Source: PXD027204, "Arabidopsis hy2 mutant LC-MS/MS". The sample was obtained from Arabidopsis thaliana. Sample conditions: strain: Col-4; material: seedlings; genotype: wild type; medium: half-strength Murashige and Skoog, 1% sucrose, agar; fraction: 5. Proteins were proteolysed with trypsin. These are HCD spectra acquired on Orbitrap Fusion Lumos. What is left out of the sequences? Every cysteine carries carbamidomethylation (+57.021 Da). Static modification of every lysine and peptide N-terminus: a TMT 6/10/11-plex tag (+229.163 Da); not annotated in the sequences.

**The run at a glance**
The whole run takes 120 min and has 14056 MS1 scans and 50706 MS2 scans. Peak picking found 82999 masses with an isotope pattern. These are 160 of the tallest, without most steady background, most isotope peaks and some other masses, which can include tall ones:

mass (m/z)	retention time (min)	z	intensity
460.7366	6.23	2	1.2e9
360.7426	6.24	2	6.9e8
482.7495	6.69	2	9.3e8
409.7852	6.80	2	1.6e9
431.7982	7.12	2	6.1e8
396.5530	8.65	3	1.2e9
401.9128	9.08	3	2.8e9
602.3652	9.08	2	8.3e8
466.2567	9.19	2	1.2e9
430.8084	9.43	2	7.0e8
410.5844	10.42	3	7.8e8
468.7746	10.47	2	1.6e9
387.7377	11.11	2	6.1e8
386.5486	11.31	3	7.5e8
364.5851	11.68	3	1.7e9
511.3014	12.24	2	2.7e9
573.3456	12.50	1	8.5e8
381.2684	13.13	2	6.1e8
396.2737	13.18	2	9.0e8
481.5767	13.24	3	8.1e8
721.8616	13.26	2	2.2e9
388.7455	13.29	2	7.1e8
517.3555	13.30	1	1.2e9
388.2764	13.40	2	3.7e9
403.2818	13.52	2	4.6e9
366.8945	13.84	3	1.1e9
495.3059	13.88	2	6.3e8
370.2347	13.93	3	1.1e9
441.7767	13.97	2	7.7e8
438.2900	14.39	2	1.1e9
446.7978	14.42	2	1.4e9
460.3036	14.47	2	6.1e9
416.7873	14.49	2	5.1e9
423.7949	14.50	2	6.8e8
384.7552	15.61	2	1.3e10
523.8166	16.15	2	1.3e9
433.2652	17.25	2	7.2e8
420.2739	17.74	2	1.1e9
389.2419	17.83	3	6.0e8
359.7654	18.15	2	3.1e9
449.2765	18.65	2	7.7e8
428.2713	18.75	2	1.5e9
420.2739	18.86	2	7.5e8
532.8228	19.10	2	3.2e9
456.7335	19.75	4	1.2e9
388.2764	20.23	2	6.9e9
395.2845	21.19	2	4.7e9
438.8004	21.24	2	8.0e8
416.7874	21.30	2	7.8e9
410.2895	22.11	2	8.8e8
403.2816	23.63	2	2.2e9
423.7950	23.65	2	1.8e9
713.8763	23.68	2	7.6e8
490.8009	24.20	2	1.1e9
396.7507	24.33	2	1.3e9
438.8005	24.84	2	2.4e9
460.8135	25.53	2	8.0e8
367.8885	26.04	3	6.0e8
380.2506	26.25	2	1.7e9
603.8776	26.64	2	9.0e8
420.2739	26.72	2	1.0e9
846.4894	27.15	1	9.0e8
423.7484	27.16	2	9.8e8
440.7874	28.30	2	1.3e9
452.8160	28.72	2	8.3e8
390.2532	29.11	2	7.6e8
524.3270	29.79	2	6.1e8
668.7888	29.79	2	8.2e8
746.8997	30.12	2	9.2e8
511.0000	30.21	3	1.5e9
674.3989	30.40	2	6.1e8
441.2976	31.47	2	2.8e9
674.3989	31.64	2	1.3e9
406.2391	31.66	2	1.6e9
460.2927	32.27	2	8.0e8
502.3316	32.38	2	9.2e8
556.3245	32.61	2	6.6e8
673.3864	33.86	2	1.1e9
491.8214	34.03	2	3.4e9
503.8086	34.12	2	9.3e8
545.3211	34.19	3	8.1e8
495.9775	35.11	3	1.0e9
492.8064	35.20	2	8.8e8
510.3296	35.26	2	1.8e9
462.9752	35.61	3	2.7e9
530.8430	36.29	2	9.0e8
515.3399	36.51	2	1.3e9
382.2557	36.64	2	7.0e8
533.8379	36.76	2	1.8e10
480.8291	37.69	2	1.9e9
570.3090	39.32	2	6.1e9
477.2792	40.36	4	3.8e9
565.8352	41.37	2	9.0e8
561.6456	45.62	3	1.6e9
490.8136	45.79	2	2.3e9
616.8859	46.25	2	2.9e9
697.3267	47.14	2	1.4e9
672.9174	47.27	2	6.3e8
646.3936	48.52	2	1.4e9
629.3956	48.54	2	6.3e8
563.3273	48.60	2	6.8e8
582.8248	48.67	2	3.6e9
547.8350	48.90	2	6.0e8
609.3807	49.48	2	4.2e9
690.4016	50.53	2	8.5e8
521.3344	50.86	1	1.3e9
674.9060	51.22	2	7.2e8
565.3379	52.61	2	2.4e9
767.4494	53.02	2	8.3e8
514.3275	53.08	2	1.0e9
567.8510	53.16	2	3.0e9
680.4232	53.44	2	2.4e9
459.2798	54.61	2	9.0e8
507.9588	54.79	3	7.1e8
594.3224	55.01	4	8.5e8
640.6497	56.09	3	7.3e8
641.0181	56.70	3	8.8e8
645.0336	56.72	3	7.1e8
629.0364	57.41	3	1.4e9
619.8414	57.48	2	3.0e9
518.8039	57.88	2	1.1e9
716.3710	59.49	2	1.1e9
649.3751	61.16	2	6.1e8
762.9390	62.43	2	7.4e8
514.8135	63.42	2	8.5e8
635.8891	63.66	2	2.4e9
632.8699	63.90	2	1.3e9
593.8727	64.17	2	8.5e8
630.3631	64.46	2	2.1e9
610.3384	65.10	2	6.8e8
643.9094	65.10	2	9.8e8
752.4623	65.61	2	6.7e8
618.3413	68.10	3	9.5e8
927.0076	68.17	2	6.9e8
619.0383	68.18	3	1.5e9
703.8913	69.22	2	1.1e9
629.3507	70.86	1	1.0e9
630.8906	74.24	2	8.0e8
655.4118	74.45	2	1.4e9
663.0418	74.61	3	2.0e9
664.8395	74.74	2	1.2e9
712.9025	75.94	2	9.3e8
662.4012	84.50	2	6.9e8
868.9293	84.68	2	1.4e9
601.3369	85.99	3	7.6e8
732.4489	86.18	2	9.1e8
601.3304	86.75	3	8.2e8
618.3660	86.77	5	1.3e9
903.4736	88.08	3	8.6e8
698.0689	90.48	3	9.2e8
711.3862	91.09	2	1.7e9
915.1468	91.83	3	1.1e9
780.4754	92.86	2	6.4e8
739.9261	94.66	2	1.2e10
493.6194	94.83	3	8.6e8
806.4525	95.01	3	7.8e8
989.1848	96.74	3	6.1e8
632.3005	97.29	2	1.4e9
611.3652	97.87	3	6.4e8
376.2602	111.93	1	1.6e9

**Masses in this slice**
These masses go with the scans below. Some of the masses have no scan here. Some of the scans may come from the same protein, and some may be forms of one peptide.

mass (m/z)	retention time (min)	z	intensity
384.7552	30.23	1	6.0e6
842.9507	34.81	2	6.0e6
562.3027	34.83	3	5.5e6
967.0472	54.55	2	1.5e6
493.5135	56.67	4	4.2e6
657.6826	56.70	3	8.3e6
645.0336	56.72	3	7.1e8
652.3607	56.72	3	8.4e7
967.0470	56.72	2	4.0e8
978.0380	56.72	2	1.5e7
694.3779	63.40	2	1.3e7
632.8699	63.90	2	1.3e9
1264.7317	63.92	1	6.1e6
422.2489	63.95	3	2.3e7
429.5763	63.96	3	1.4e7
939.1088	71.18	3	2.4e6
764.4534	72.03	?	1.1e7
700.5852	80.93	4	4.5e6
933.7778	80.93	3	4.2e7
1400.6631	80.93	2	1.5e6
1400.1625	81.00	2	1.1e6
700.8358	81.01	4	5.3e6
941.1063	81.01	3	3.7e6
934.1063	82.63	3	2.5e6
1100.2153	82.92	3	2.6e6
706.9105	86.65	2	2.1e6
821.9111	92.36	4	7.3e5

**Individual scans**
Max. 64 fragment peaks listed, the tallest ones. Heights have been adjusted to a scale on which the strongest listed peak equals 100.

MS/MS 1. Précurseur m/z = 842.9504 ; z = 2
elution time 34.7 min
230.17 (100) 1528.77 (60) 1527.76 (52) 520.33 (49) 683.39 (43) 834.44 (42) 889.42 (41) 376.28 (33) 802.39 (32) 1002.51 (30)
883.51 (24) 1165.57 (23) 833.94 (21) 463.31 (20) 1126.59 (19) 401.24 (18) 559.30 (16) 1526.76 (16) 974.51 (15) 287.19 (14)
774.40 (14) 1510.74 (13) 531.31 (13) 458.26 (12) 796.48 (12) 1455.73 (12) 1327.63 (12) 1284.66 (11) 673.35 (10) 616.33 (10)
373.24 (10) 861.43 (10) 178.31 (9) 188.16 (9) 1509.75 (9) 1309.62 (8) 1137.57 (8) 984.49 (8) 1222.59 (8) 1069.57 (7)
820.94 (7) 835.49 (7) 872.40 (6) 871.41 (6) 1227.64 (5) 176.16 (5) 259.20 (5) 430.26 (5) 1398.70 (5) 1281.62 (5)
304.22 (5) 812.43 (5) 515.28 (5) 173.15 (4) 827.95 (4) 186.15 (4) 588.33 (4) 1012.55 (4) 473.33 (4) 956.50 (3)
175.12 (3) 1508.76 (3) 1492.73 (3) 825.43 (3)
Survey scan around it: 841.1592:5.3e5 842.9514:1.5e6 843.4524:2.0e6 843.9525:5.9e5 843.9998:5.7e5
Peak assignments: 230.17 [cleaved tag] | 259.20 [a1+] | 287.19 [b1+] | 373.24 [a2+] | 376.28 [y1+] | 401.24 [b2+] | 430.26 [a3+] | 458.26 [b3+] | 463.31 [y2+] | 520.33 [y3+] | 531.31 [a4+] | 559.30 [b4+] | 588.33 [a5+] | 616.33 [b5+] | 673.35 [b6+] | 683.39 [y4+] | 774.40 [a7+] | 796.48 [y5+] | 802.39 [b7+] | 833.94 [parent-H2O++] | 834.44 [parent-NH3++] | 861.43 [a8+] | 871.41 [b8-H2O+] | 872.40 [b8-NH3+] | 883.51 [y6+] | 889.42 [b8+] | 974.51 [a9+] | 984.49 [b9-H2O+] | 1002.51 [b9+] | 1012.55 [y7+] | 1069.57 [y8+] | 1126.59 [y9+] | 1137.57 [a10+] | 1165.57 [b10+] | 1222.59 [b11+] | 1227.64 [y10+] | 1281.62 [a12+] | 1284.66 [y11+] | 1309.62 [b12+] | 1398.70 [y12+]
Peptide candidates:
1) GNGTGGESIYGSK, 99%
From: Peptidyl-prolyl cis-trans isomerase CYP19-1 (CYP19-1, Q38900) (or a close relative)

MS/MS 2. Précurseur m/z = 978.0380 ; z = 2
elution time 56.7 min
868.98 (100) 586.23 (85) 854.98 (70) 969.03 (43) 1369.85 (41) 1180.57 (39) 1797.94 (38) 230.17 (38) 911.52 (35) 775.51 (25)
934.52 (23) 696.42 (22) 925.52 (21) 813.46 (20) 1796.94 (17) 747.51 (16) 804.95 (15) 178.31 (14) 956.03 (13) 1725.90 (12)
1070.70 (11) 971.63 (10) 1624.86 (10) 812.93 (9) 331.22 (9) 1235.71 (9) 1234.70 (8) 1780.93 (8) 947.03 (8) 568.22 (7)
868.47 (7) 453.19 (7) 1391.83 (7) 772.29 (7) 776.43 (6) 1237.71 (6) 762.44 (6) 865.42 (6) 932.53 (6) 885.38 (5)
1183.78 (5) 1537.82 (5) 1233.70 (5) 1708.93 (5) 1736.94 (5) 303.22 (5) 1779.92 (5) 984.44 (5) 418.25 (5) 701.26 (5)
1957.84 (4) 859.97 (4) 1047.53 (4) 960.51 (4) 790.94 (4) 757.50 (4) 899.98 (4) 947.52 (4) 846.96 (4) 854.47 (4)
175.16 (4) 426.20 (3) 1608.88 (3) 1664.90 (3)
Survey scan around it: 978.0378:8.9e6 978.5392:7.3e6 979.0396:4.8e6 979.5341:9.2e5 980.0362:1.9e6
Peak assignments: 230.17 [cleaved tag] | 303.22 [a1+] | 331.22 [b1+] | 418.25 [b2+] | 696.42 [b9++] | 701.26 [y6+] | 747.51 [a3+] | 757.50 [b3-H2O+] | 772.29 [y7+] | 775.51 [b3+] | 776.43 [b10++] | 804.95 [b11++] | 812.93 [y13++] | 859.97 [b12-H2O++] | 868.98 [b12++] | 885.38 [y8+] | 925.52 [b13++] | 969.03 [parent-H2O++] | 971.63 [b5+] | 984.44 [y9+] | 1070.70 [b6+] | 1180.57 [y11+] | 1183.78 [b7+] | 1391.83 [b9+] | 1537.82 [y12+] | 1608.88 [b11+] | 1624.86 [y13+] | 1736.94 [b12+]
Peptide candidates:
1) TSKPVVIADCGQIS plus a sodium ion in place of a proton (+21.982 Da), site not determined, 90%
From: Peptidyl-prolyl cis-trans isomerase CYP19-1 (CYP19-1, Q38900)

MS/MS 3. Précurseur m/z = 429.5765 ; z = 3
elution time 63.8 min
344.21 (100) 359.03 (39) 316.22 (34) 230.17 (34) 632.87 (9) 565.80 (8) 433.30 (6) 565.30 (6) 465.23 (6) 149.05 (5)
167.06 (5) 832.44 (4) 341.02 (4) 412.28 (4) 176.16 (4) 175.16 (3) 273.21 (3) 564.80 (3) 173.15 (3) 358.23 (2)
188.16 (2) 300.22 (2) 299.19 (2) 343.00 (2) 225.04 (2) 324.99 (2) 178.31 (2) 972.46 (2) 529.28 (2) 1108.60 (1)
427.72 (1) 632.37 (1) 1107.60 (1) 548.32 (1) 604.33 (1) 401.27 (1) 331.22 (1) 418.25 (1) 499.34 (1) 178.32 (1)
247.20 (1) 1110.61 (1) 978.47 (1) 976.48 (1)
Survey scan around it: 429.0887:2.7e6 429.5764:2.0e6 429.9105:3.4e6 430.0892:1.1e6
Peak assignments: 230.17 [cleaved tag] | 331.22 [b1+] | 418.25 [b2+] | 433.30 [y2+] | 604.33 [b3+]
Peptide candidates:
1) TSWLDGK + a sodium ion in place of a proton (+21.982 Da) (site open), 30%
From: Peptidyl-prolyl cis-trans isomerase CYP19-1 (CYP19-1, Q38900) (or a close relative), if the peptide is right

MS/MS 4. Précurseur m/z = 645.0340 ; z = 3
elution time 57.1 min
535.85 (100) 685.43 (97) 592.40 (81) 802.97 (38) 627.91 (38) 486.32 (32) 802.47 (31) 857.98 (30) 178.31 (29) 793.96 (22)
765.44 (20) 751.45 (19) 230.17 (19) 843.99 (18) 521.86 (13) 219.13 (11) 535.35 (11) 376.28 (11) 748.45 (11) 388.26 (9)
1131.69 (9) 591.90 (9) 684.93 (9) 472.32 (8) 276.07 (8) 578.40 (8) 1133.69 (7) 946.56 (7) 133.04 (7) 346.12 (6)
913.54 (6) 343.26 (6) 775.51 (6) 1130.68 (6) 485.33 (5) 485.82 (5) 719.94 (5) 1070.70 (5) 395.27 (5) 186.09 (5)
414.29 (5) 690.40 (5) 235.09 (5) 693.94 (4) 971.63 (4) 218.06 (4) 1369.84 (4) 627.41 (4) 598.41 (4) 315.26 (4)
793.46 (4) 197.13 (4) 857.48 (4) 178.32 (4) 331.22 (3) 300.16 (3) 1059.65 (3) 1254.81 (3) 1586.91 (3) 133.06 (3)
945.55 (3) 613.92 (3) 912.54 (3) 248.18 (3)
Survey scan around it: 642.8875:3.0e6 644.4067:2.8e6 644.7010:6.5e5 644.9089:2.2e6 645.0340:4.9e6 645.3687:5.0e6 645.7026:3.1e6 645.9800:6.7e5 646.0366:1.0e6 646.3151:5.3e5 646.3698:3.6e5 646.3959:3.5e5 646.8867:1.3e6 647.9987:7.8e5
Compared with scan 2, the neutral mass is about 21.98 Da lighter. Shared peaks include scan 2's b1+, b3+, b5+ and b6+. Shifted by that mass, divided by the ion's charge: scan 2's b9+ to 1369.84, b9++ to 685.43, b10++ to 765.44, b11+ to 1586.91, b11++ to 793.96.
Peak assignments: 133.04 [imm. C(cam)] | 186.09 [GQ internal] | 197.13 [PV internal] | 218.06 [CG internal] | 219.13 [y2+] | 230.17 [cleaved tag] | 276.07 [DC internal] | 300.16 [IAD internal] | 331.22 [b1+] | 346.12 [CGQ internal] | 388.26 [b3++] | 486.32 [b5++] | 535.85 [b6++] | 592.40 [b7++] | 627.91 [b8++] | 685.43 [b9++] | 765.44 [b10++] | 775.51 [b3+] | 793.96 [b11++] | 857.98 [b12++] | 971.63 [b5+] | 1070.70 [b6+] | 1254.81 [b8+] | 1369.84 [b9+] | 1586.91 [b11+]
Peptide candidates:
1) TSKPVVIADCGQIS, 99%
From: Peptidyl-prolyl cis-trans isomerase CYP19-1 (CYP19-1, Q38900)

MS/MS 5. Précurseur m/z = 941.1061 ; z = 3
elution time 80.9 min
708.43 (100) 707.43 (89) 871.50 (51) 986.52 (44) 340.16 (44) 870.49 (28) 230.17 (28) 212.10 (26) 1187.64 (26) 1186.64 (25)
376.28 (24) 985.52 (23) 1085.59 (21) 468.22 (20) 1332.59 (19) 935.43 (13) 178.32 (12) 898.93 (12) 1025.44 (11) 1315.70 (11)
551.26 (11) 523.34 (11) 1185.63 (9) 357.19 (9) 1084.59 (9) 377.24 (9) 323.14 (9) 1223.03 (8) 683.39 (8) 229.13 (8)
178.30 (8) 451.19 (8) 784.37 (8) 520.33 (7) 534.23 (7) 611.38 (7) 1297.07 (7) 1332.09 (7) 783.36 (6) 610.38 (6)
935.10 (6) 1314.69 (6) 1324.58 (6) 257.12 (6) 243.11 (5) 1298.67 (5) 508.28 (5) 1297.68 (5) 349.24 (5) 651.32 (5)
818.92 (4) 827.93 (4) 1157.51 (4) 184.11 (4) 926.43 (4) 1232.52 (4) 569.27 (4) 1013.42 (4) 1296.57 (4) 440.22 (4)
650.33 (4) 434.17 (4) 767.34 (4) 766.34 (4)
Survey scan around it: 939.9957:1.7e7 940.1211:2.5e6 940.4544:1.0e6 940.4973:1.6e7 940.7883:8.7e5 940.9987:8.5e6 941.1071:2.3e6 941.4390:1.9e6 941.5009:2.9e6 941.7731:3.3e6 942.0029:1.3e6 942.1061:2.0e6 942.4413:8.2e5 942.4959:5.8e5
Peak assignments: 230.17 [cleaved tag] | 349.24 [a1+] | 376.28 [y1+] | 377.24 [b1+] | 508.28 [b2+] | 520.33 [y3+] | 683.39 [y4+] | 898.93 [y16++] | 935.10 [parent-H2O+++] | 935.43 [parent-NH3+++] | 1025.44 [b7+] | 1157.51 [y21++] | 1223.03 [y22++]
Peptide candidates:
1) FMCQGGDFTAGNGTGGESIYGSK + a sodium ion in place of a proton (+21.982 Da) (site open), 40%
From: Peptidyl-prolyl cis-trans isomerase CYP19-1 (CYP19-1, Q38900) (or a close relative), if the peptide is right

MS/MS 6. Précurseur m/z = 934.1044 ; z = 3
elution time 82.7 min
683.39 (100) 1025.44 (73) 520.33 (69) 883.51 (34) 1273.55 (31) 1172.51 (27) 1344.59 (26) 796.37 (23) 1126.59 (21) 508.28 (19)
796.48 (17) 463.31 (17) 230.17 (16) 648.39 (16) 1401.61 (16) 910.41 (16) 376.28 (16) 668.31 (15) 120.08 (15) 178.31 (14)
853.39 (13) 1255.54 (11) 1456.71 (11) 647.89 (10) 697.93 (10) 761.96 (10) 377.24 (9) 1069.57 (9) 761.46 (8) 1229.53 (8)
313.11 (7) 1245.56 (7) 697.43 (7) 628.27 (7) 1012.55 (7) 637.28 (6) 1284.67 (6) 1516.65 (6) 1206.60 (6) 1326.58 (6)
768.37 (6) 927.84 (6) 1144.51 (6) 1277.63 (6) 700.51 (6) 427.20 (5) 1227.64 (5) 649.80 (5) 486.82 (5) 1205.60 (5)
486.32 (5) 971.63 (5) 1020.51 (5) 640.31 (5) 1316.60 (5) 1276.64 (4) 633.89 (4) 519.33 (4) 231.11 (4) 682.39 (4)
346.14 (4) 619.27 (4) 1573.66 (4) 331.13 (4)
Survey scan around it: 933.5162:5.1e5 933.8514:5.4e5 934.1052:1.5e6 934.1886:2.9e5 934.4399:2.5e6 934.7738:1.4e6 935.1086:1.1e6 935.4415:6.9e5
Against scan 1, this peptide measures about 1115.41 Da heavier. Recurring here: scan 1's y4+, y5+, y6+, y7+, y8+, y9+, y10+ and y11+. Moved by the same mass: that scan's b2+ to 1516.65 (b12+ here), b3+ to 1573.66 (b13+ here).
Peak assignments: 120.08 [imm. F] | 230.17 [cleaved tag] | 331.13 [GN[+0.9840]GT internal] | 376.28 [y1+] | 377.24 [b1+] | 463.31 [y2+] | 508.28 [b2+] | 520.33 [y3+] | 640.31 [a3+] | 668.31 [b3+] | 683.39 [y4+] | 768.37 [a4+] | 796.37 [b4+] | 796.48 [y5+] | 853.39 [b5+] | 883.51 [y6+] | 910.41 [b6+] | 1012.55 [y7+] | 1025.44 [b7+] | 1069.57 [y8+] | 1126.59 [y9+] | 1144.51 [a8+] | 1172.51 [b8+] | 1227.64 [y10+] | 1245.56 [a9+] | 1255.54 [b9-H2O+] | 1273.55 [b9+] | 1284.67 [y11+] | 1316.60 [a10+] | 1326.58 [b10-H2O+] | 1344.59 [b10+] | 1401.61 [b11+] | 1456.71 [y13+] | 1516.65 [b12+] | 1573.66 [b13+]
Peptide candidates:
1) FMCQGGDFTAGN[+0.9840]GTGGESIYGSK, 99%
From: Peptidyl-prolyl cis-trans isomerase CYP19-1 (CYP19-1, Q38900) (or a close relative)

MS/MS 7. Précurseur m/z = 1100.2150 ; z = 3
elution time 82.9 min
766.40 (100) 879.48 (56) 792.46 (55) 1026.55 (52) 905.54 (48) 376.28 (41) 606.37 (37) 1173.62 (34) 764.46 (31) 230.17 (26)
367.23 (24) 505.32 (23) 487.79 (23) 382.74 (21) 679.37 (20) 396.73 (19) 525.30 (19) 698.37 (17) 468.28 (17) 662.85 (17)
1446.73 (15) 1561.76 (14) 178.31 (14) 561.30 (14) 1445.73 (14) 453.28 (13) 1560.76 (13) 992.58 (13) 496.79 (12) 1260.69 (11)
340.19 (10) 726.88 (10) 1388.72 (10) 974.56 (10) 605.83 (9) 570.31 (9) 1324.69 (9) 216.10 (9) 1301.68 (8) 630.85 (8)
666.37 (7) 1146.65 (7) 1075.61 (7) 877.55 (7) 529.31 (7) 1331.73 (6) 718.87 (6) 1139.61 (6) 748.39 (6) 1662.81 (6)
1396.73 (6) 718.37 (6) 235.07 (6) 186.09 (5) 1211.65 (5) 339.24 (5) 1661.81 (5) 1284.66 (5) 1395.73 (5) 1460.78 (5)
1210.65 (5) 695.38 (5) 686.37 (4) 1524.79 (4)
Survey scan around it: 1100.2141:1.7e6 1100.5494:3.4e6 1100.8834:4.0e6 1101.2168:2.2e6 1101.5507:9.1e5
Peak assignments: 186.09 [AN internal] | 216.10 [NT internal] | 230.17 [cleaved tag] | 235.07 [SM[+15.9949] internal] | 339.24 [a1+] | 340.19 [b5++] | 367.23 [b1+] | 376.28 [y1+] | 396.73 [b6++] | 453.28 [b7++] | 468.28 [b2+] | 487.79 [b8-H2O++] | 496.79 [b8++] | 505.32 [y2+] | 525.30 [b3+] | 561.30 [b9-H2O++] | 570.31 [b9++] | 605.83 [b10++] | 606.37 [y3+] | 662.85 [b11++] | 679.37 [b5+] | 698.37 [b12++] | 718.37 [b13-NH3++] | 718.87 [b13-NH3++ iso1] | 726.88 [b13++] | 748.39 [y4-H2O+] | 764.46 [a6+] | 766.40 [y4+] | 792.46 [b6+] | 877.55 [a7+] | 879.48 [y5+] | 905.54 [b7+] | 974.56 [b8-H2O+] | 992.58 [b8+] | 1026.55 [y6+] | 1075.61 [b9-CH4SO+] | 1139.61 [b9+] | 1146.65 [b10-CH4SO+] | 1173.62 [y7+] | 1210.65 [b10+] | 1211.65 [b10+ iso1] | 1260.69 [b11-CH4SO+] | 1284.66 [y8-NH3+] | 1301.68 [y8+] | 1324.69 [b11+] | 1331.73 [b12-CH4SO+] | 1388.72 [y9+] | 1395.73 [b12+] | 1396.73 [b12+ iso1] | 1445.73 [y10+] | 1446.73 [y10+ iso1] | 1560.76 [y11+] | 1561.76 [y11+ iso1] | 1661.81 [y12+] | 1662.81 [y12+ iso1]
Peptide candidates:
1) HTGPGILSM[+15.9949]ANAGANTN[+0.9840]GSQFFICTEK, 90%
From: Peptidyl-prolyl cis-trans isomerase CYP19-1 (CYP19-1, Q38900)

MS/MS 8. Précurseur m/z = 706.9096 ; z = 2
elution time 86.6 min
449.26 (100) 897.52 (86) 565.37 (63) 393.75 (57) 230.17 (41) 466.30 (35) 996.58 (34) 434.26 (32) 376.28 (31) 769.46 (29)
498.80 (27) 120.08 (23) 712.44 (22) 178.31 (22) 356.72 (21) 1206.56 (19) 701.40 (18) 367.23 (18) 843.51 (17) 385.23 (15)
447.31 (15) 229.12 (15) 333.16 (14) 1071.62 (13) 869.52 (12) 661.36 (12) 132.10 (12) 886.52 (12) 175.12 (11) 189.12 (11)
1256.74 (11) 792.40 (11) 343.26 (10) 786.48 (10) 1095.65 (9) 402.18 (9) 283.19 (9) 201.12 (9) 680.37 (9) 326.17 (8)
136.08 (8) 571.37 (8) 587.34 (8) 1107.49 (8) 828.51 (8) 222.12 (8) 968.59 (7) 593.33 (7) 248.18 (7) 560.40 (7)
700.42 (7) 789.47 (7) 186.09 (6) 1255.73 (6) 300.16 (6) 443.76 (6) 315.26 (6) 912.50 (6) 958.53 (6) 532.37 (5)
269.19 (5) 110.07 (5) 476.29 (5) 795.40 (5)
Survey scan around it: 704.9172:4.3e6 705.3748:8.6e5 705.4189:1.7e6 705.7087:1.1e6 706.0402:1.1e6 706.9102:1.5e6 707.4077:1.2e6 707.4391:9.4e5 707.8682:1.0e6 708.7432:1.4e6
Peak assignments: 110.07 [imm. H] | 120.08 [imm. F] | 132.10 [y1+] | 186.09 [GQ internal] | 189.12 [y2+] | 201.12 [VE-CO internal] | 229.12 [VE internal] | 230.17 [cleaved tag] | 300.16 [y3-H2O+] | 333.16 [FGQ internal] | 367.23 [b1+] | 385.23 [b5++] | 449.26 [b6++] | 466.30 [b2+] | 498.80 [b7++] | 565.37 [b3+] | 712.44 [b4+] | 769.46 [b5+] | 869.52 [a6+] | 897.52 [b6+] | 968.59 [a7+] | 996.58 [b7+] | 1095.65 [b8+]
Peptide candidates:
1) HVVFGQVVEGL, 99%
From: Peptidyl-prolyl cis-trans isomerase CYP19-1 (CYP19-1, Q38900) (or a close relative)

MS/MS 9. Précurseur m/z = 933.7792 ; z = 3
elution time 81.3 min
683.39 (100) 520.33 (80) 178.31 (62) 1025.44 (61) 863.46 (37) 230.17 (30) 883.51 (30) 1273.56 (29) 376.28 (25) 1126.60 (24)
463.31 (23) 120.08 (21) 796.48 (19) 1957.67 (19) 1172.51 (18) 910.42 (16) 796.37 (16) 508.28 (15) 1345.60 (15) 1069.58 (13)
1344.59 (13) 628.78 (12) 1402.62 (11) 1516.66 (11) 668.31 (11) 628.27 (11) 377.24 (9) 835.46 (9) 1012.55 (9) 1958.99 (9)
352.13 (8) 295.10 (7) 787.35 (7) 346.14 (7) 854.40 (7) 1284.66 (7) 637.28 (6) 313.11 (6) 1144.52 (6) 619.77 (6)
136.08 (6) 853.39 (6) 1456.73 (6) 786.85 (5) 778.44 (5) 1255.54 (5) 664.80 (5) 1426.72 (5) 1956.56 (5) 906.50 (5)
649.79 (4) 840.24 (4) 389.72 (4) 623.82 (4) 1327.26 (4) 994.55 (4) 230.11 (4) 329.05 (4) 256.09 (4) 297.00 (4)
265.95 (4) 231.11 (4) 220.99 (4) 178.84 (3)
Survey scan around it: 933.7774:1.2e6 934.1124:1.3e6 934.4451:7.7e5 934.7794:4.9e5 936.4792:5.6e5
Compared with scan 6, this peptide measures about 0.98 Da lighter. Recurring here: scan 6's y3+, y4+, y5+, y6+, y7+, y8+, y9+ and y11+.
Peak assignments: 120.08 [imm. F] | 136.08 [imm. Y] | 230.11 [TAG internal] | 230.17 [cleaved tag] | 376.28 [y1+] | 377.24 [b1+] | 463.31 [y2+] | 508.28 [b2+] | 520.33 [y3+] | 668.31 [b3+] | 683.39 [y4+] | 796.37 [b4+] | 796.48 [y5+] | 853.39 [b5+] | 883.51 [y6+] | 910.42 [b6+] | 994.55 [y7-H2O+] | 1012.55 [y7+] | 1025.44 [b7+] | 1069.58 [y8+] | 1126.60 [y9+] | 1144.52 [a8+] | 1172.51 [b8+] | 1255.54 [b9-H2O+] | 1273.56 [b9+] | 1284.66 [y11+] | 1344.59 [b10+] | 1345.60 [b10+ iso1]
Peptide candidates:
1) FMCQGGDFTAGNGTGGESIYGSK, 99%
From: Peptidyl-prolyl cis-trans isomerase CYP19-1 (CYP19-1, Q38900) (or a close relative)

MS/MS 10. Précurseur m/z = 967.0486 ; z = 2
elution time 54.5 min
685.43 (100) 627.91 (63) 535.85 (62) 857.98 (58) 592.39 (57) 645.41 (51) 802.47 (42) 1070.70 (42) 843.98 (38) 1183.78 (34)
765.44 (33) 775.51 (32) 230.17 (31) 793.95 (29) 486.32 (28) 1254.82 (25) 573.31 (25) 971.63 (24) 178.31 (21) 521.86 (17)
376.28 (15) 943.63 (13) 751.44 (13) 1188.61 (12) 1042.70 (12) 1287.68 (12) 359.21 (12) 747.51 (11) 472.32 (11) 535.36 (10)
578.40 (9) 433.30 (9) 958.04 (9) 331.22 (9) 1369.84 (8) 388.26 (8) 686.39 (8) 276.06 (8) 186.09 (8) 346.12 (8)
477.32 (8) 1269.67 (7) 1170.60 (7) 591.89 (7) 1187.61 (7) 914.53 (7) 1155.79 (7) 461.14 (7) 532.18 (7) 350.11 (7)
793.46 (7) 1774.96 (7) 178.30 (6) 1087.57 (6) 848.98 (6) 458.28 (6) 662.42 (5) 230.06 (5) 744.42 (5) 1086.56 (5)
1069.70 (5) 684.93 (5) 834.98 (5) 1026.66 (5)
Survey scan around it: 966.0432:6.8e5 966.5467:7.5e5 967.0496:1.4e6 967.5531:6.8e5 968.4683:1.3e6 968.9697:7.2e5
Same neutral mass as scan 4, in a different charge state, but 3 min earlier. Recurring here: scan 4's b7++, b8+, b8++, b9+, b9++, b10++, b11++ and b12++.
Peak assignments: 186.09 [GQ internal] | 230.17 [cleaved tag] | 276.06 [DC internal] | 331.22 [b1+] | 346.12 [CGQ internal] | 461.14 [DCGQ internal] | 592.39 [b7++] | 627.91 [b8++] | 685.43 [b9++] | 747.51 [a3+] | 765.44 [b10++] | 775.51 [b3+] | 793.95 [b11++] | 848.98 [b12-H2O++] | 857.98 [b12++] | 914.53 [b13++] | 943.63 [a5+] | 958.04 [parent-H2O++] | 971.63 [b5+] | 1042.70 [a6+] | 1070.70 [b6+] | 1155.79 [a7+] | 1183.78 [b7+] | 1254.82 [b8+] | 1369.84 [b9+]
Peptide candidates:
1) TSKPVVIADCGQIS, 99%
From: Peptidyl-prolyl cis-trans isomerase CYP19-1 (CYP19-1, Q38900)
Apparently also in the isolation window: EVDLGGQSATVPATK, charge 2, m/z 966.05; its peaks: 376.28 [y1+] | 458.28 [b2+] | 477.32 [y2+] | 573.31 [b3+] | 645.41 [y4+] | 686.39 [b4+] | 1086.56 [b9+] | 1187.61 [b10+]

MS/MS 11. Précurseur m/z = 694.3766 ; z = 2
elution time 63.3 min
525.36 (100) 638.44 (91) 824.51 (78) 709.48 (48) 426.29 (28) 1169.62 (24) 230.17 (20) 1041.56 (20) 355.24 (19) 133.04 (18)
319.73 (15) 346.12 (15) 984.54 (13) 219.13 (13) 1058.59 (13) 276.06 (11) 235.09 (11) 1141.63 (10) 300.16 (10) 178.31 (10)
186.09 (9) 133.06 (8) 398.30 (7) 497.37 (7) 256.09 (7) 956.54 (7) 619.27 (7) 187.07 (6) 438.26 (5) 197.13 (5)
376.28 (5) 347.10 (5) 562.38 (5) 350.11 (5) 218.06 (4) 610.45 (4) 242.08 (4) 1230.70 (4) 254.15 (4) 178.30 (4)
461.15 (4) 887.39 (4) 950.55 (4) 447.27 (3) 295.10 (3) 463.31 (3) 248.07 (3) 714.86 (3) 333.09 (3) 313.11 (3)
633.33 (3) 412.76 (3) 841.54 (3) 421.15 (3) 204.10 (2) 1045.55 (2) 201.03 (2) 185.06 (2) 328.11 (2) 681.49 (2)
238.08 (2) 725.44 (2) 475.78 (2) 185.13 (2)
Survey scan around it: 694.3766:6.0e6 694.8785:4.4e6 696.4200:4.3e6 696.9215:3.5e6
Compared with scan 4, the neutral mass is about 545.34 Da lighter. The peaks in common include that scan's y2+. Shifted by that mass: that scan's b5+ to 426.29 (b2+ here), b6+ to 525.36 (b3+ here), b8+ to 709.48 (b5+ here), b9+ to 824.51 (b6+ here), b11+ to 1041.56 (b8+ here).
Peak assignments: 133.04 [imm. C(cam)] | 185.13 [IA internal] | 186.09 [GQ internal] | 187.07 [AD internal] | 218.06 [CG internal] | 219.13 [y2+] | 230.17 [cleaved tag] | 248.07 [DC-CO internal] | 276.06 [DC internal] | 300.16 [IAD internal] | 333.09 [DCG internal] | 346.12 [CGQ internal] | 347.10 [ADC internal] | 398.30 [a2+] | 426.29 [b2+] | 461.15 [DCGQ internal] | 497.37 [a3+] | 525.36 [b3+] | 610.45 [a4+] | 638.44 [b4+] | 681.49 [a5+] | 709.48 [b5+] | 824.51 [b6+] | 956.54 [a7+] | 984.54 [b7+] | 1041.56 [b8+] | 1141.63 [a9+] | 1169.62 [b9+]
Peptide candidates:
1) PVVIADCGQIS, 99%
From: Peptidyl-prolyl cis-trans isomerase CYP19-1 (CYP19-1, Q38900)

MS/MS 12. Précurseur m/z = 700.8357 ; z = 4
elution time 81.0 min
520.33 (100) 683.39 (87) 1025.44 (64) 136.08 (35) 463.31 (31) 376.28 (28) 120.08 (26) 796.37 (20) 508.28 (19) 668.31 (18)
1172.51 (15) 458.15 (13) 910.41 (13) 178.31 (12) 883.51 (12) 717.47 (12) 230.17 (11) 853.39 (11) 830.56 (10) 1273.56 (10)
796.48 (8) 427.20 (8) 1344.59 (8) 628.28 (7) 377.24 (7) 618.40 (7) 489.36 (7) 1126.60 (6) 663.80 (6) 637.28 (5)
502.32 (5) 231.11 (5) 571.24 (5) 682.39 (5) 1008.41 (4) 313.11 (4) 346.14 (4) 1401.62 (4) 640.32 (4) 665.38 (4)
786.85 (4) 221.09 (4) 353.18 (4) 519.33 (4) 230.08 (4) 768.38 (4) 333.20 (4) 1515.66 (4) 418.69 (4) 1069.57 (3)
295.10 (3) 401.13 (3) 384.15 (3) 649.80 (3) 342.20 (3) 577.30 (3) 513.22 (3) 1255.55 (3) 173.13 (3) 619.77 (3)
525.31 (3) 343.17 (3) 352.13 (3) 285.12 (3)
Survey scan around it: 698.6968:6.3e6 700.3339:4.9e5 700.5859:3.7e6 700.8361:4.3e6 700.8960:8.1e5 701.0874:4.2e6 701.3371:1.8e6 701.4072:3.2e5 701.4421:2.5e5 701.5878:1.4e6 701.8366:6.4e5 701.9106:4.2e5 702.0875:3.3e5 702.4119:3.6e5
Peak assignments: 120.08 [imm. F] | 136.08 [imm. Y] | 221.09 [YG internal] | 230.08 [GGD internal] | 230.17 [cleaved tag] | 333.20 [y4-H2O++] | 342.20 [y4++] | 376.28 [y1+] | 377.24 [b1+] | 463.31 [y2+] | 502.32 [y3-H2O+] | 508.28 [b2+] | 520.33 [y3+] | 640.32 [a3+] | 665.38 [y4-H2O+] | 668.31 [b3+] | 683.39 [y4+] | 768.38 [a4+] | 796.37 [b4+] | 796.48 [y5+] | 853.39 [b5+] | 883.51 [y6+] | 910.41 [b6+] | 1008.41 [b7-NH3+] | 1025.44 [b7+] | 1069.57 [y8+] | 1126.60 [y9+] | 1172.51 [b8+] | 1255.55 [b9-H2O+] | 1273.56 [b9+] | 1344.59 [b10+] | 1401.62 [b11+] | 1515.66 [b12+]
Peptide candidates:
1) FMCQGGDFTAGNGTGGESIYGSK isolated at M+1, 99%
From: Peptidyl-prolyl cis-trans isomerase CYP19-1 (CYP19-1, Q38900) (or a close relative)

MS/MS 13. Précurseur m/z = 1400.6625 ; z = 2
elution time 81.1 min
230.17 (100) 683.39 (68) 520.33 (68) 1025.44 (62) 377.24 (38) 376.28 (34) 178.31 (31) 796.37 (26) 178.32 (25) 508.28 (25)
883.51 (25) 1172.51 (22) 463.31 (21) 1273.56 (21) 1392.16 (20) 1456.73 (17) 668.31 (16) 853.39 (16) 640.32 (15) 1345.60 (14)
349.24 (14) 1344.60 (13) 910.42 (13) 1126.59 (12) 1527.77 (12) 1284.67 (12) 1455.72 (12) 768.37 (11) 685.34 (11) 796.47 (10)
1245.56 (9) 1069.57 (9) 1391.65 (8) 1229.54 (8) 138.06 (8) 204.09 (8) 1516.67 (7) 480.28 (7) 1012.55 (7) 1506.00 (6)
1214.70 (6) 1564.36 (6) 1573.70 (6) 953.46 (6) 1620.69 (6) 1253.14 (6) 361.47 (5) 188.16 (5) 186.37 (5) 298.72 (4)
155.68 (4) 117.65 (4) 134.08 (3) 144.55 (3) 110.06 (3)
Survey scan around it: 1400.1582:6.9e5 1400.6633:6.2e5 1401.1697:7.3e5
Peak assignments: 230.17 [cleaved tag] | 349.24 [a1+] | 376.28 [y1+] | 377.24 [b1+] | 463.31 [y2+] | 480.28 [a2+] | 508.28 [b2+] | 520.33 [y3+] | 640.32 [a3+] | 668.31 [b3+] | 683.39 [y4+] | 768.37 [a4+] | 796.37 [b4+] | 853.39 [b5+] | 883.51 [y6+] | 910.42 [b6+] | 1012.55 [y7+] | 1025.44 [b7+] | 1069.57 [y8+] | 1126.59 [y9+] | 1172.51 [b8+] | 1245.56 [a9+] | 1273.56 [b9+] | 1284.67 [y11+] | 1344.60 [b10+] | 1345.60 [b10+ iso1] | 1391.65 [parent-NH3++] | 1392.16 [parent-NH3++ iso1] | 1455.72 [y13+] | 1456.73 [y13+ iso1]
Peptide candidates:
1) FMCQGGDFTAGNGTGGESIYGSK isolated at M+1, 80%
2) FMCQGGDFTAGN[+0.9840]GTGGESIYGSK, 15%
Either deamidation, or the instrument picked a heavier isotope.
From: Peptidyl-prolyl cis-trans isomerase CYP19-1 (CYP19-1, Q38900) (or a close relative)

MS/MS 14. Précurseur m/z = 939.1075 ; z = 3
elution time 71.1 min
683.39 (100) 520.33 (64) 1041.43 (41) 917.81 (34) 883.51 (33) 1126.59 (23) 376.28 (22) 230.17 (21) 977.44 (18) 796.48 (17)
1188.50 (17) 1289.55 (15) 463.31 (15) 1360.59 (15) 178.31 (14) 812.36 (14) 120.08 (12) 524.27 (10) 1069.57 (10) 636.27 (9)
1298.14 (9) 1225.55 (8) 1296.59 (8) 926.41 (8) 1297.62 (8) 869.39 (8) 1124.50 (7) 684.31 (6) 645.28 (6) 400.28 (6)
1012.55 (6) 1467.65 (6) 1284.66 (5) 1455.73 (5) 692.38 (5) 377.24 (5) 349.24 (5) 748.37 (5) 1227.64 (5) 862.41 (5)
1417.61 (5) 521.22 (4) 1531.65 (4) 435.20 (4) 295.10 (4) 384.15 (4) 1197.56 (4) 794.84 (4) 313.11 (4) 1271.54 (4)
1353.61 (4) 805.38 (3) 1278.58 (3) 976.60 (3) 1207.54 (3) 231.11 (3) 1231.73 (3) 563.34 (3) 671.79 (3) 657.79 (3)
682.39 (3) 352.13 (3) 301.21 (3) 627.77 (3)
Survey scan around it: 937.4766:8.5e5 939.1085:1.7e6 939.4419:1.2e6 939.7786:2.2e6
Compared with scan 9, the neutral mass is about 15.98 Da heavier. The peaks in common include scan 9's y3+, y4+, y5+, y6+, y7+, y8+, y9+ and y11+. Shifted by that mass: scan 9's b2+ to 524.27, b3+ to 684.31, b4+ to 812.36, b5+ to 869.39, b6+ to 926.41.
Peak assignments: 120.08 [imm. F] | 230.17 [cleaved tag] | 349.24 [a1+] | 376.28 [y1+] | 377.24 [b1+] | 463.31 [y2+] | 520.33 [y3+] | 524.27 [b2+] | 683.39 [y4+] | 684.31 [b3+] | 748.37 [b4-CH4SO+] | 796.48 [y5+] | 805.38 [b5-CH4SO+] | 812.36 [b4+] | 862.41 [b6-CH4SO+] | 869.39 [b5+] | 883.51 [y6+] | 926.41 [b6+] | 977.44 [b7-CH4SO+] | 1012.55 [y7+] | 1041.43 [b7+] | 1069.57 [y8+] | 1124.50 [b8-CH4SO+] | 1126.59 [y9+] | 1188.50 [b8+] | 1225.55 [b9-CH4SO+] | 1227.64 [y10+] | 1271.54 [b9-H2O+] | 1284.66 [y11+] | 1289.55 [b9+] | 1296.59 [b10-CH4SO+] | 1353.61 [b11-CH4SO+] | 1360.59 [b10+] | 1417.61 [b11+] | 1455.73 [y13+] | 1467.65 [b12-CH4SO+] | 1531.65 [b12+]
Peptide candidates:
1) FM[+15.9949]CQGGDFTAGNGTGGESIYGSK, 99%
From: Peptidyl-prolyl cis-trans isomerase CYP19-1 (CYP19-1, Q38900) (or a close relative)

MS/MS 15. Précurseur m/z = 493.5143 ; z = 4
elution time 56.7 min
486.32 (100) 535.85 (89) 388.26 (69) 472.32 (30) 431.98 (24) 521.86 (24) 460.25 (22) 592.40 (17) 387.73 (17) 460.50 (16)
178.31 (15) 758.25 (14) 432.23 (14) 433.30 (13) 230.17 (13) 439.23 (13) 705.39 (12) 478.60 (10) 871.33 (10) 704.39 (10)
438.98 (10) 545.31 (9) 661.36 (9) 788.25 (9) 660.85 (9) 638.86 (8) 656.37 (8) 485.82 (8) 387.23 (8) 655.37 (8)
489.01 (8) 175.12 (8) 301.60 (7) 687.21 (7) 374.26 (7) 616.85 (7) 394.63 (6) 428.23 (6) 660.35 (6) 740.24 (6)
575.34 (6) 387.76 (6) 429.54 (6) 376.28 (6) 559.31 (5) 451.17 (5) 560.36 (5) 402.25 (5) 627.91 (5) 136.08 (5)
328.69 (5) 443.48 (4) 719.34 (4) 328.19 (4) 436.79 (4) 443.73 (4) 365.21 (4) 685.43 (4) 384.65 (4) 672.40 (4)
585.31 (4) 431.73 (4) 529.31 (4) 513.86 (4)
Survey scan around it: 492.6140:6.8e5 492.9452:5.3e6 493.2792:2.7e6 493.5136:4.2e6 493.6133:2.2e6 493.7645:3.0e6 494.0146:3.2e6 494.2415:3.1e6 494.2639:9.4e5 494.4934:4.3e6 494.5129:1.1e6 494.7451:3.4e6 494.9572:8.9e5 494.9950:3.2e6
Relative to scan 4, this peptide measures about 37.95 Da heavier. Recurring here: that scan's b3++, b5++, b6++, b7++ and b8++.
Peak assignments: 230.17 [cleaved tag] | 388.26 [b3++] | 436.79 [b4++] | 486.32 [b5++] | 489.01 [parent-H2O++++] | 535.85 [b6++] | 592.40 [b7++] | 627.91 [b8++] | 788.25 [y7+]
Peptide candidates:
1) TSKPVVIADCGQIS plus a calcium ion in place of two protons (+37.947 Da), site not determined, 90%
From: Peptidyl-prolyl cis-trans isomerase CYP19-1 (CYP19-1, Q38900)

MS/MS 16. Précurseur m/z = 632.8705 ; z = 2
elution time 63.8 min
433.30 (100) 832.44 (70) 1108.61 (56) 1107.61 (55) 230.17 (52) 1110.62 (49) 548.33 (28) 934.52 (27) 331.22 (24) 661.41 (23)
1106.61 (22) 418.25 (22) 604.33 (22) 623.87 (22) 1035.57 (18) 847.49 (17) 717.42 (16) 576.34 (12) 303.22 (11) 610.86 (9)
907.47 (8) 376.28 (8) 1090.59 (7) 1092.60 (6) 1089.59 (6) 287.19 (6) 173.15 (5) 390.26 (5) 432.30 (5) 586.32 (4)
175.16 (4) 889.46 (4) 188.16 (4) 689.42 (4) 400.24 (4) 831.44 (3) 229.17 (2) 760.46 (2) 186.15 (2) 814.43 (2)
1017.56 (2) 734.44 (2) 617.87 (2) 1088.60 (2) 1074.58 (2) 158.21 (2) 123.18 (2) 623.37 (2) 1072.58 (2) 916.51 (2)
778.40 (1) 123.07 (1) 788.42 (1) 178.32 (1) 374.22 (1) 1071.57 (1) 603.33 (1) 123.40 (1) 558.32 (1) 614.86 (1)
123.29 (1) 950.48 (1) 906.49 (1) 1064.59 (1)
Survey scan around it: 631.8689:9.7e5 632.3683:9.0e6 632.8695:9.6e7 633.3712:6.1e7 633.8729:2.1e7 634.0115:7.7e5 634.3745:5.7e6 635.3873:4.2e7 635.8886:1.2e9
Peak assignments: 230.17 [cleaved tag] | 303.22 [a1+] | 331.22 [b1+] | 376.28 [y1+] | 390.26 [a2+] | 400.24 [b2-H2O+] | 418.25 [b2+] | 433.30 [y2+] | 548.33 [y3+] | 576.34 [a3+] | 586.32 [b3-H2O+] | 604.33 [b3+] | 623.87 [parent-H2O++] | 661.41 [y4+] | 689.42 [a4+] | 717.42 [b4+] | 814.43 [b5-H2O+] | 832.44 [b5+] | 847.49 [y5+] | 889.46 [b6+] | 916.51 [y6-H2O+] | 934.52 [y6+]
Peptide candidates:
1) TSWLDGK, 99%
From: Peptidyl-prolyl cis-trans isomerase CYP19-1 (CYP19-1, Q38900) (or a close relative)

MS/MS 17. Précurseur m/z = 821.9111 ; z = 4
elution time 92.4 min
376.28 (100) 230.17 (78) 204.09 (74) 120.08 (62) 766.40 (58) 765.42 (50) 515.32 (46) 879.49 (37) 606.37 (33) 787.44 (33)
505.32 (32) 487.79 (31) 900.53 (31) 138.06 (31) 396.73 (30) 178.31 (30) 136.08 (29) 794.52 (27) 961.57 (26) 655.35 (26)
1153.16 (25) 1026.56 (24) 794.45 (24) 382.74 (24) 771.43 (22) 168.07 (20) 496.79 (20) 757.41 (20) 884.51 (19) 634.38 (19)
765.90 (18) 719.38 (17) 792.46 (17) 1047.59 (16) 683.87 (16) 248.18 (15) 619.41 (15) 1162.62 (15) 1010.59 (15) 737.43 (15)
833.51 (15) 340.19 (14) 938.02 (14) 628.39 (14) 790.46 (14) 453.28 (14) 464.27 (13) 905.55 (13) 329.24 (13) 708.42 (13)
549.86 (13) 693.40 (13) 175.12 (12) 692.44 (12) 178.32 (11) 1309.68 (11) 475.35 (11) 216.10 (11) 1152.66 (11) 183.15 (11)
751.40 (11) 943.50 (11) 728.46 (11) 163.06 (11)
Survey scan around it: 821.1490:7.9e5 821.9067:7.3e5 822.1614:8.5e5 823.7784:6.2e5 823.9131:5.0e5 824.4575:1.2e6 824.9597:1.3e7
Peak assignments: 120.08 [imm. F] | 230.17 [cleaved tag] | 340.19 [b5++] | 376.28 [y1+] | 396.73 [b6++] | 453.28 [b7++] | 487.79 [b8-H2O++] | 496.79 [b8++] | 505.32 [y2+] | 606.37 [y3+] | 655.35 [b11++] | 719.38 [b13++] | 766.40 [y4+] | 792.46 [b6+] | 879.49 [y5+] | 905.55 [b7+] | 1026.56 [y6+] | 1309.68 [b11+]
Peptide candidates:
1) HTGPGILSMAN[+0.9840]AGANTNGSQFFICTEK isolated at M+2, 90%
From: Peptidyl-prolyl cis-trans isomerase CYP19-1 (CYP19-1, Q38900)

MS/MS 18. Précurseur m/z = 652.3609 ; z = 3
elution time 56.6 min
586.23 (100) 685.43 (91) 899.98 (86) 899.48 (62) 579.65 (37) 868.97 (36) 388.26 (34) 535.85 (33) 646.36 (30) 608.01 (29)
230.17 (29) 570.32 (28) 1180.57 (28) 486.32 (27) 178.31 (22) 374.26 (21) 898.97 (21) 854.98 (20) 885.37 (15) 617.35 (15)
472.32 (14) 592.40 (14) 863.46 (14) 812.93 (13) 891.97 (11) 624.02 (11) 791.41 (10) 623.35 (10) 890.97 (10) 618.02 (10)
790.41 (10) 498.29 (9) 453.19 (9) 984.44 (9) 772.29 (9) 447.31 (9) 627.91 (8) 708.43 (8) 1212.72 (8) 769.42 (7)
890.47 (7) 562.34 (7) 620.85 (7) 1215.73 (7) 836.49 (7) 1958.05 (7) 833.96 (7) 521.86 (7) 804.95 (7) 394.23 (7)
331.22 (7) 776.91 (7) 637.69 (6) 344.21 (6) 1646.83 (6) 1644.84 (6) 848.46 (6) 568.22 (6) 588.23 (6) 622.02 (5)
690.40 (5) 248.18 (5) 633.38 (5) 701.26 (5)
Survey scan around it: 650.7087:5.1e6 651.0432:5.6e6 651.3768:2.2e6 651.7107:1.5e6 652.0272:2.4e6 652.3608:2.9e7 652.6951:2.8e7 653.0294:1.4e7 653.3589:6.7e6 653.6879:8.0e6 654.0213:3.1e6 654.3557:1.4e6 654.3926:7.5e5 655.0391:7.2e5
The same neutral mass and time as scan 2, whose b11++, b12++, y6+, y7+, y8+, y9+, y11+ and y13++ recur. So it is probably the same peptide, though this scan can't settle it alone.
Peak assignments: none
Peptide candidates: unknown

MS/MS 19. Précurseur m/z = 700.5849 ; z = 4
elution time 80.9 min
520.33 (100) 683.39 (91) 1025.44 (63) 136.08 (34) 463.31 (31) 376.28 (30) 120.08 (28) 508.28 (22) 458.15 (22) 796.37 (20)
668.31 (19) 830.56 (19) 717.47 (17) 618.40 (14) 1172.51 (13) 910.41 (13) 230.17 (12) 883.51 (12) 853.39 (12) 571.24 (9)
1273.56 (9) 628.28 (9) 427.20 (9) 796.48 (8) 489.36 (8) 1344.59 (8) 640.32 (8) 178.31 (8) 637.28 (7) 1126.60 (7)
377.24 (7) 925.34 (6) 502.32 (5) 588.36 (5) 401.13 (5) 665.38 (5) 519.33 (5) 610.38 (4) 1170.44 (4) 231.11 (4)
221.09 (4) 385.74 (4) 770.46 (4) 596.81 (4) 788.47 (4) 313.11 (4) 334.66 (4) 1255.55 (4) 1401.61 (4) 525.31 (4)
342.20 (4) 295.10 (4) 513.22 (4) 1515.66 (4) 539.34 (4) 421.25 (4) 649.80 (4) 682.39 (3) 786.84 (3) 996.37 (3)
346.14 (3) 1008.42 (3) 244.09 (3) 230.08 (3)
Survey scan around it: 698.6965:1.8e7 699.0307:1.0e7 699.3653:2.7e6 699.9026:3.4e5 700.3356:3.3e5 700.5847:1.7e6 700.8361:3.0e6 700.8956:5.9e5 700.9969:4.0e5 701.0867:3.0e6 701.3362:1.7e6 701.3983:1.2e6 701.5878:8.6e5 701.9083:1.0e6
The same neutral mass as scan 9, in a different charge state and at about the same time. Recurring here: scan 9's b10+, y1+, y2+, y3+, y4+, y5+, y6+ and y9+.
Peak assignments: 120.08 [imm. F] | 136.08 [imm. Y] | 221.09 [YG internal] | 230.08 [GGD internal] | 230.17 [cleaved tag] | 244.09 [GGE internal] | 342.20 [y4++] | 376.28 [y1+] | 377.24 [b1+] | 463.31 [y2+] | 502.32 [y3-H2O+] | 508.28 [b2+] | 520.33 [y3+] | 665.38 [y4-H2O+] | 668.31 [b3+] | 683.39 [y4+] | 796.37 [b4+] | 796.48 [y5+] | 853.39 [b5+] | 883.51 [y6+] | 910.41 [b6+] | 1008.42 [b7-NH3+] | 1025.44 [b7+] | 1126.60 [y9+] | 1172.51 [b8+] | 1255.55 [b9-H2O+] | 1273.56 [b9+] | 1344.59 [b10+] | 1401.61 [b11+] | 1515.66 [b12+]
Peptide candidates:
1) FMCQGGDFTAGNGTGGESIYGSK, 99%
From: Peptidyl-prolyl cis-trans isomerase CYP19-1 (CYP19-1, Q38900) (or a close relative)

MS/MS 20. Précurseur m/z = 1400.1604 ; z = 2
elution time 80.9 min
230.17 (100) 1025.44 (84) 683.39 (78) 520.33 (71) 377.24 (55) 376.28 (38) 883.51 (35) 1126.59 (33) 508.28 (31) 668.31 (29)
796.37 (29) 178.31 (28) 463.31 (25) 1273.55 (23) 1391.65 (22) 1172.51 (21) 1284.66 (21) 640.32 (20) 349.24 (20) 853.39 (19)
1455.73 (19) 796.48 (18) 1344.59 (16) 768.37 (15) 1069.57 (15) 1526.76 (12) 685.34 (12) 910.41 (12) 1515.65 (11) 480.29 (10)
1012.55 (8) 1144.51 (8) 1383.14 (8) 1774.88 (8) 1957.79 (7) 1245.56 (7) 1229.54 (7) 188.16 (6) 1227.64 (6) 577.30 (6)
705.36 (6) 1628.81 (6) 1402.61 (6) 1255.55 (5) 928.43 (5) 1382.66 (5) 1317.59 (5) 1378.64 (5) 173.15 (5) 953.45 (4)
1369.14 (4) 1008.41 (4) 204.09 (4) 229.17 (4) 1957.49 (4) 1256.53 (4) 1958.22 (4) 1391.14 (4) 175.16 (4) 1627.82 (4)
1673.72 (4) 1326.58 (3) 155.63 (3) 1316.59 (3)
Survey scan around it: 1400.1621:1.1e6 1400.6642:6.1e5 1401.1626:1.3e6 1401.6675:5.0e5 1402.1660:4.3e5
Same neutral mass as scan 19, at another charge and at about the same time. The peaks in common include scan 19's b12+, y1+, y2+, y3+, y4+, y5+, y6+ and y9+.
Peak assignments: 230.17 [cleaved tag] | 349.24 [a1+] | 376.28 [y1+] | 377.24 [b1+] | 463.31 [y2+] | 480.29 [a2+] | 508.28 [b2+] | 520.33 [y3+] | 640.32 [a3+] | 668.31 [b3+] | 683.39 [y4+] | 768.37 [a4+] | 796.37 [b4+] | 796.48 [y5+] | 853.39 [b5+] | 883.51 [y6+] | 910.41 [b6+] | 1008.41 [b7-NH3+] | 1012.55 [y7+] | 1025.44 [b7+] | 1069.57 [y8+] | 1126.59 [y9+] | 1144.51 [a8+] | 1172.51 [b8+] | 1227.64 [y10+] | 1245.56 [a9+] | 1255.55 [b9-H2O+] | 1256.53 [b9-NH3+] | 1273.55 [b9+] | 1284.66 [y11+] | 1326.58 [b10-H2O+] | 1344.59 [b10+] | 1391.14 [parent-H2O++] | 1391.65 [parent-NH3++] | 1455.73 [y13+] | 1515.65 [b12+] | 1526.76 [y14+] | 1627.82 [y15+] | 1628.81 [y15+ iso1] | 1673.72 [b14+] | 1774.88 [y16+]
Peptide candidates:
1) FMCQGGDFTAGNGTGGESIYGSK, 99%
From: Peptidyl-prolyl cis-trans isomerase CYP19-1 (CYP19-1, Q38900) (or a close relative)

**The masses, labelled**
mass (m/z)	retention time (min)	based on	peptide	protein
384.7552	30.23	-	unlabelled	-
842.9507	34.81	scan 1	GNGTGGESIYGSK	CYP19-1 (or a close relative)
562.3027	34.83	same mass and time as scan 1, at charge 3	GNGTGGESIYGSK	CYP19-1 (or a close relative)
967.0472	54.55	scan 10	TSKPVVIADCGQIS	CYP19-1
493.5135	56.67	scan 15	TSKPVVIADCGQIS, carrying a calcium ion in place of two protons (+37.947 Da) at an undetermined site	CYP19-1
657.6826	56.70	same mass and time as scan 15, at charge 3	TSKPVVIADCGQIS, carrying a calcium ion in place of two protons (+37.947 Da) at an undetermined site	CYP19-1
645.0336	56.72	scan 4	TSKPVVIADCGQIS	CYP19-1
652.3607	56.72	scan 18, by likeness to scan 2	TSKPVVIADCGQIS with a sodium ion in place of a proton (+21.982 Da); the site is not settled	CYP19-1
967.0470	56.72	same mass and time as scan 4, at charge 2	TSKPVVIADCGQIS	CYP19-1
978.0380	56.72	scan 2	TSKPVVIADCGQIS with a sodium ion in place of a proton (+21.982 Da) (unlocalised)	CYP19-1
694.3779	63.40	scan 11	PVVIADCGQIS	CYP19-1
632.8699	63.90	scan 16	TSWLDGK	CYP19-1 (or a close relative)
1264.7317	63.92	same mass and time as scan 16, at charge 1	TSWLDGK	CYP19-1 (or a close relative)
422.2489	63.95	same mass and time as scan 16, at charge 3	TSWLDGK	CYP19-1 (or a close relative)
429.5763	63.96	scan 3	TSWLDGK plus a sodium ion in place of a proton (+21.982 Da), site not determined (only a guess)	CYP19-1 (or a close relative), if the peptide is right
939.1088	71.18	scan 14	FM[+15.9949]CQGGDFTAGNGTGGESIYGSK	CYP19-1 (or a close relative)
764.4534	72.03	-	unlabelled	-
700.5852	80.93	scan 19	FMCQGGDFTAGNGTGGESIYGSK	CYP19-1 (or a close relative)
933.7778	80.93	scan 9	FMCQGGDFTAGNGTGGESIYGSK	CYP19-1 (or a close relative)
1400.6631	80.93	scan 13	FMCQGGDFTAGNGTGGESIYGSK isolated at M+1 (uncertain)	CYP19-1 (or a close relative)
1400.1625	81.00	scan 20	FMCQGGDFTAGNGTGGESIYGSK	CYP19-1 (or a close relative)
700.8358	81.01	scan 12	FMCQGGDFTAGNGTGGESIYGSK isolated at M+1	CYP19-1 (or a close relative)
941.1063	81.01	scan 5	FMCQGGDFTAGNGTGGESIYGSK, carrying a sodium ion in place of a proton (+21.982 Da) at an undetermined site (only a guess)	CYP19-1 (or a close relative), if the peptide is right
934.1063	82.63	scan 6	FMCQGGDFTAGN[+0.9840]GTGGESIYGSK	CYP19-1 (or a close relative)
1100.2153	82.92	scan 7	HTGPGILSM[+15.9949]ANAGANTN[+0.9840]GSQFFICTEK	CYP19-1
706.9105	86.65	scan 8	HVVFGQVVEGL	CYP19-1 (or a close relative)
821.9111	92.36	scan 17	HTGPGILSMAN[+0.9840]AGANTNGSQFFICTEK isolated at M+2	CYP19-1

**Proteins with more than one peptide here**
- Scans 1, 2, 4, 6, 7, 8, 9, 10, 11, 12, 13, 14, 15, 16, 17, 19 and 20: 7 peptides of Peptidyl-prolyl cis-trans isomerase CYP19-1 (CYP19-1, Q38900). These scans cover residues 68-90, 100-144 and 160-173 of its 173 residues. 4 of the peptides could also come from a close relative. Scans 3 and 5 may belong here too.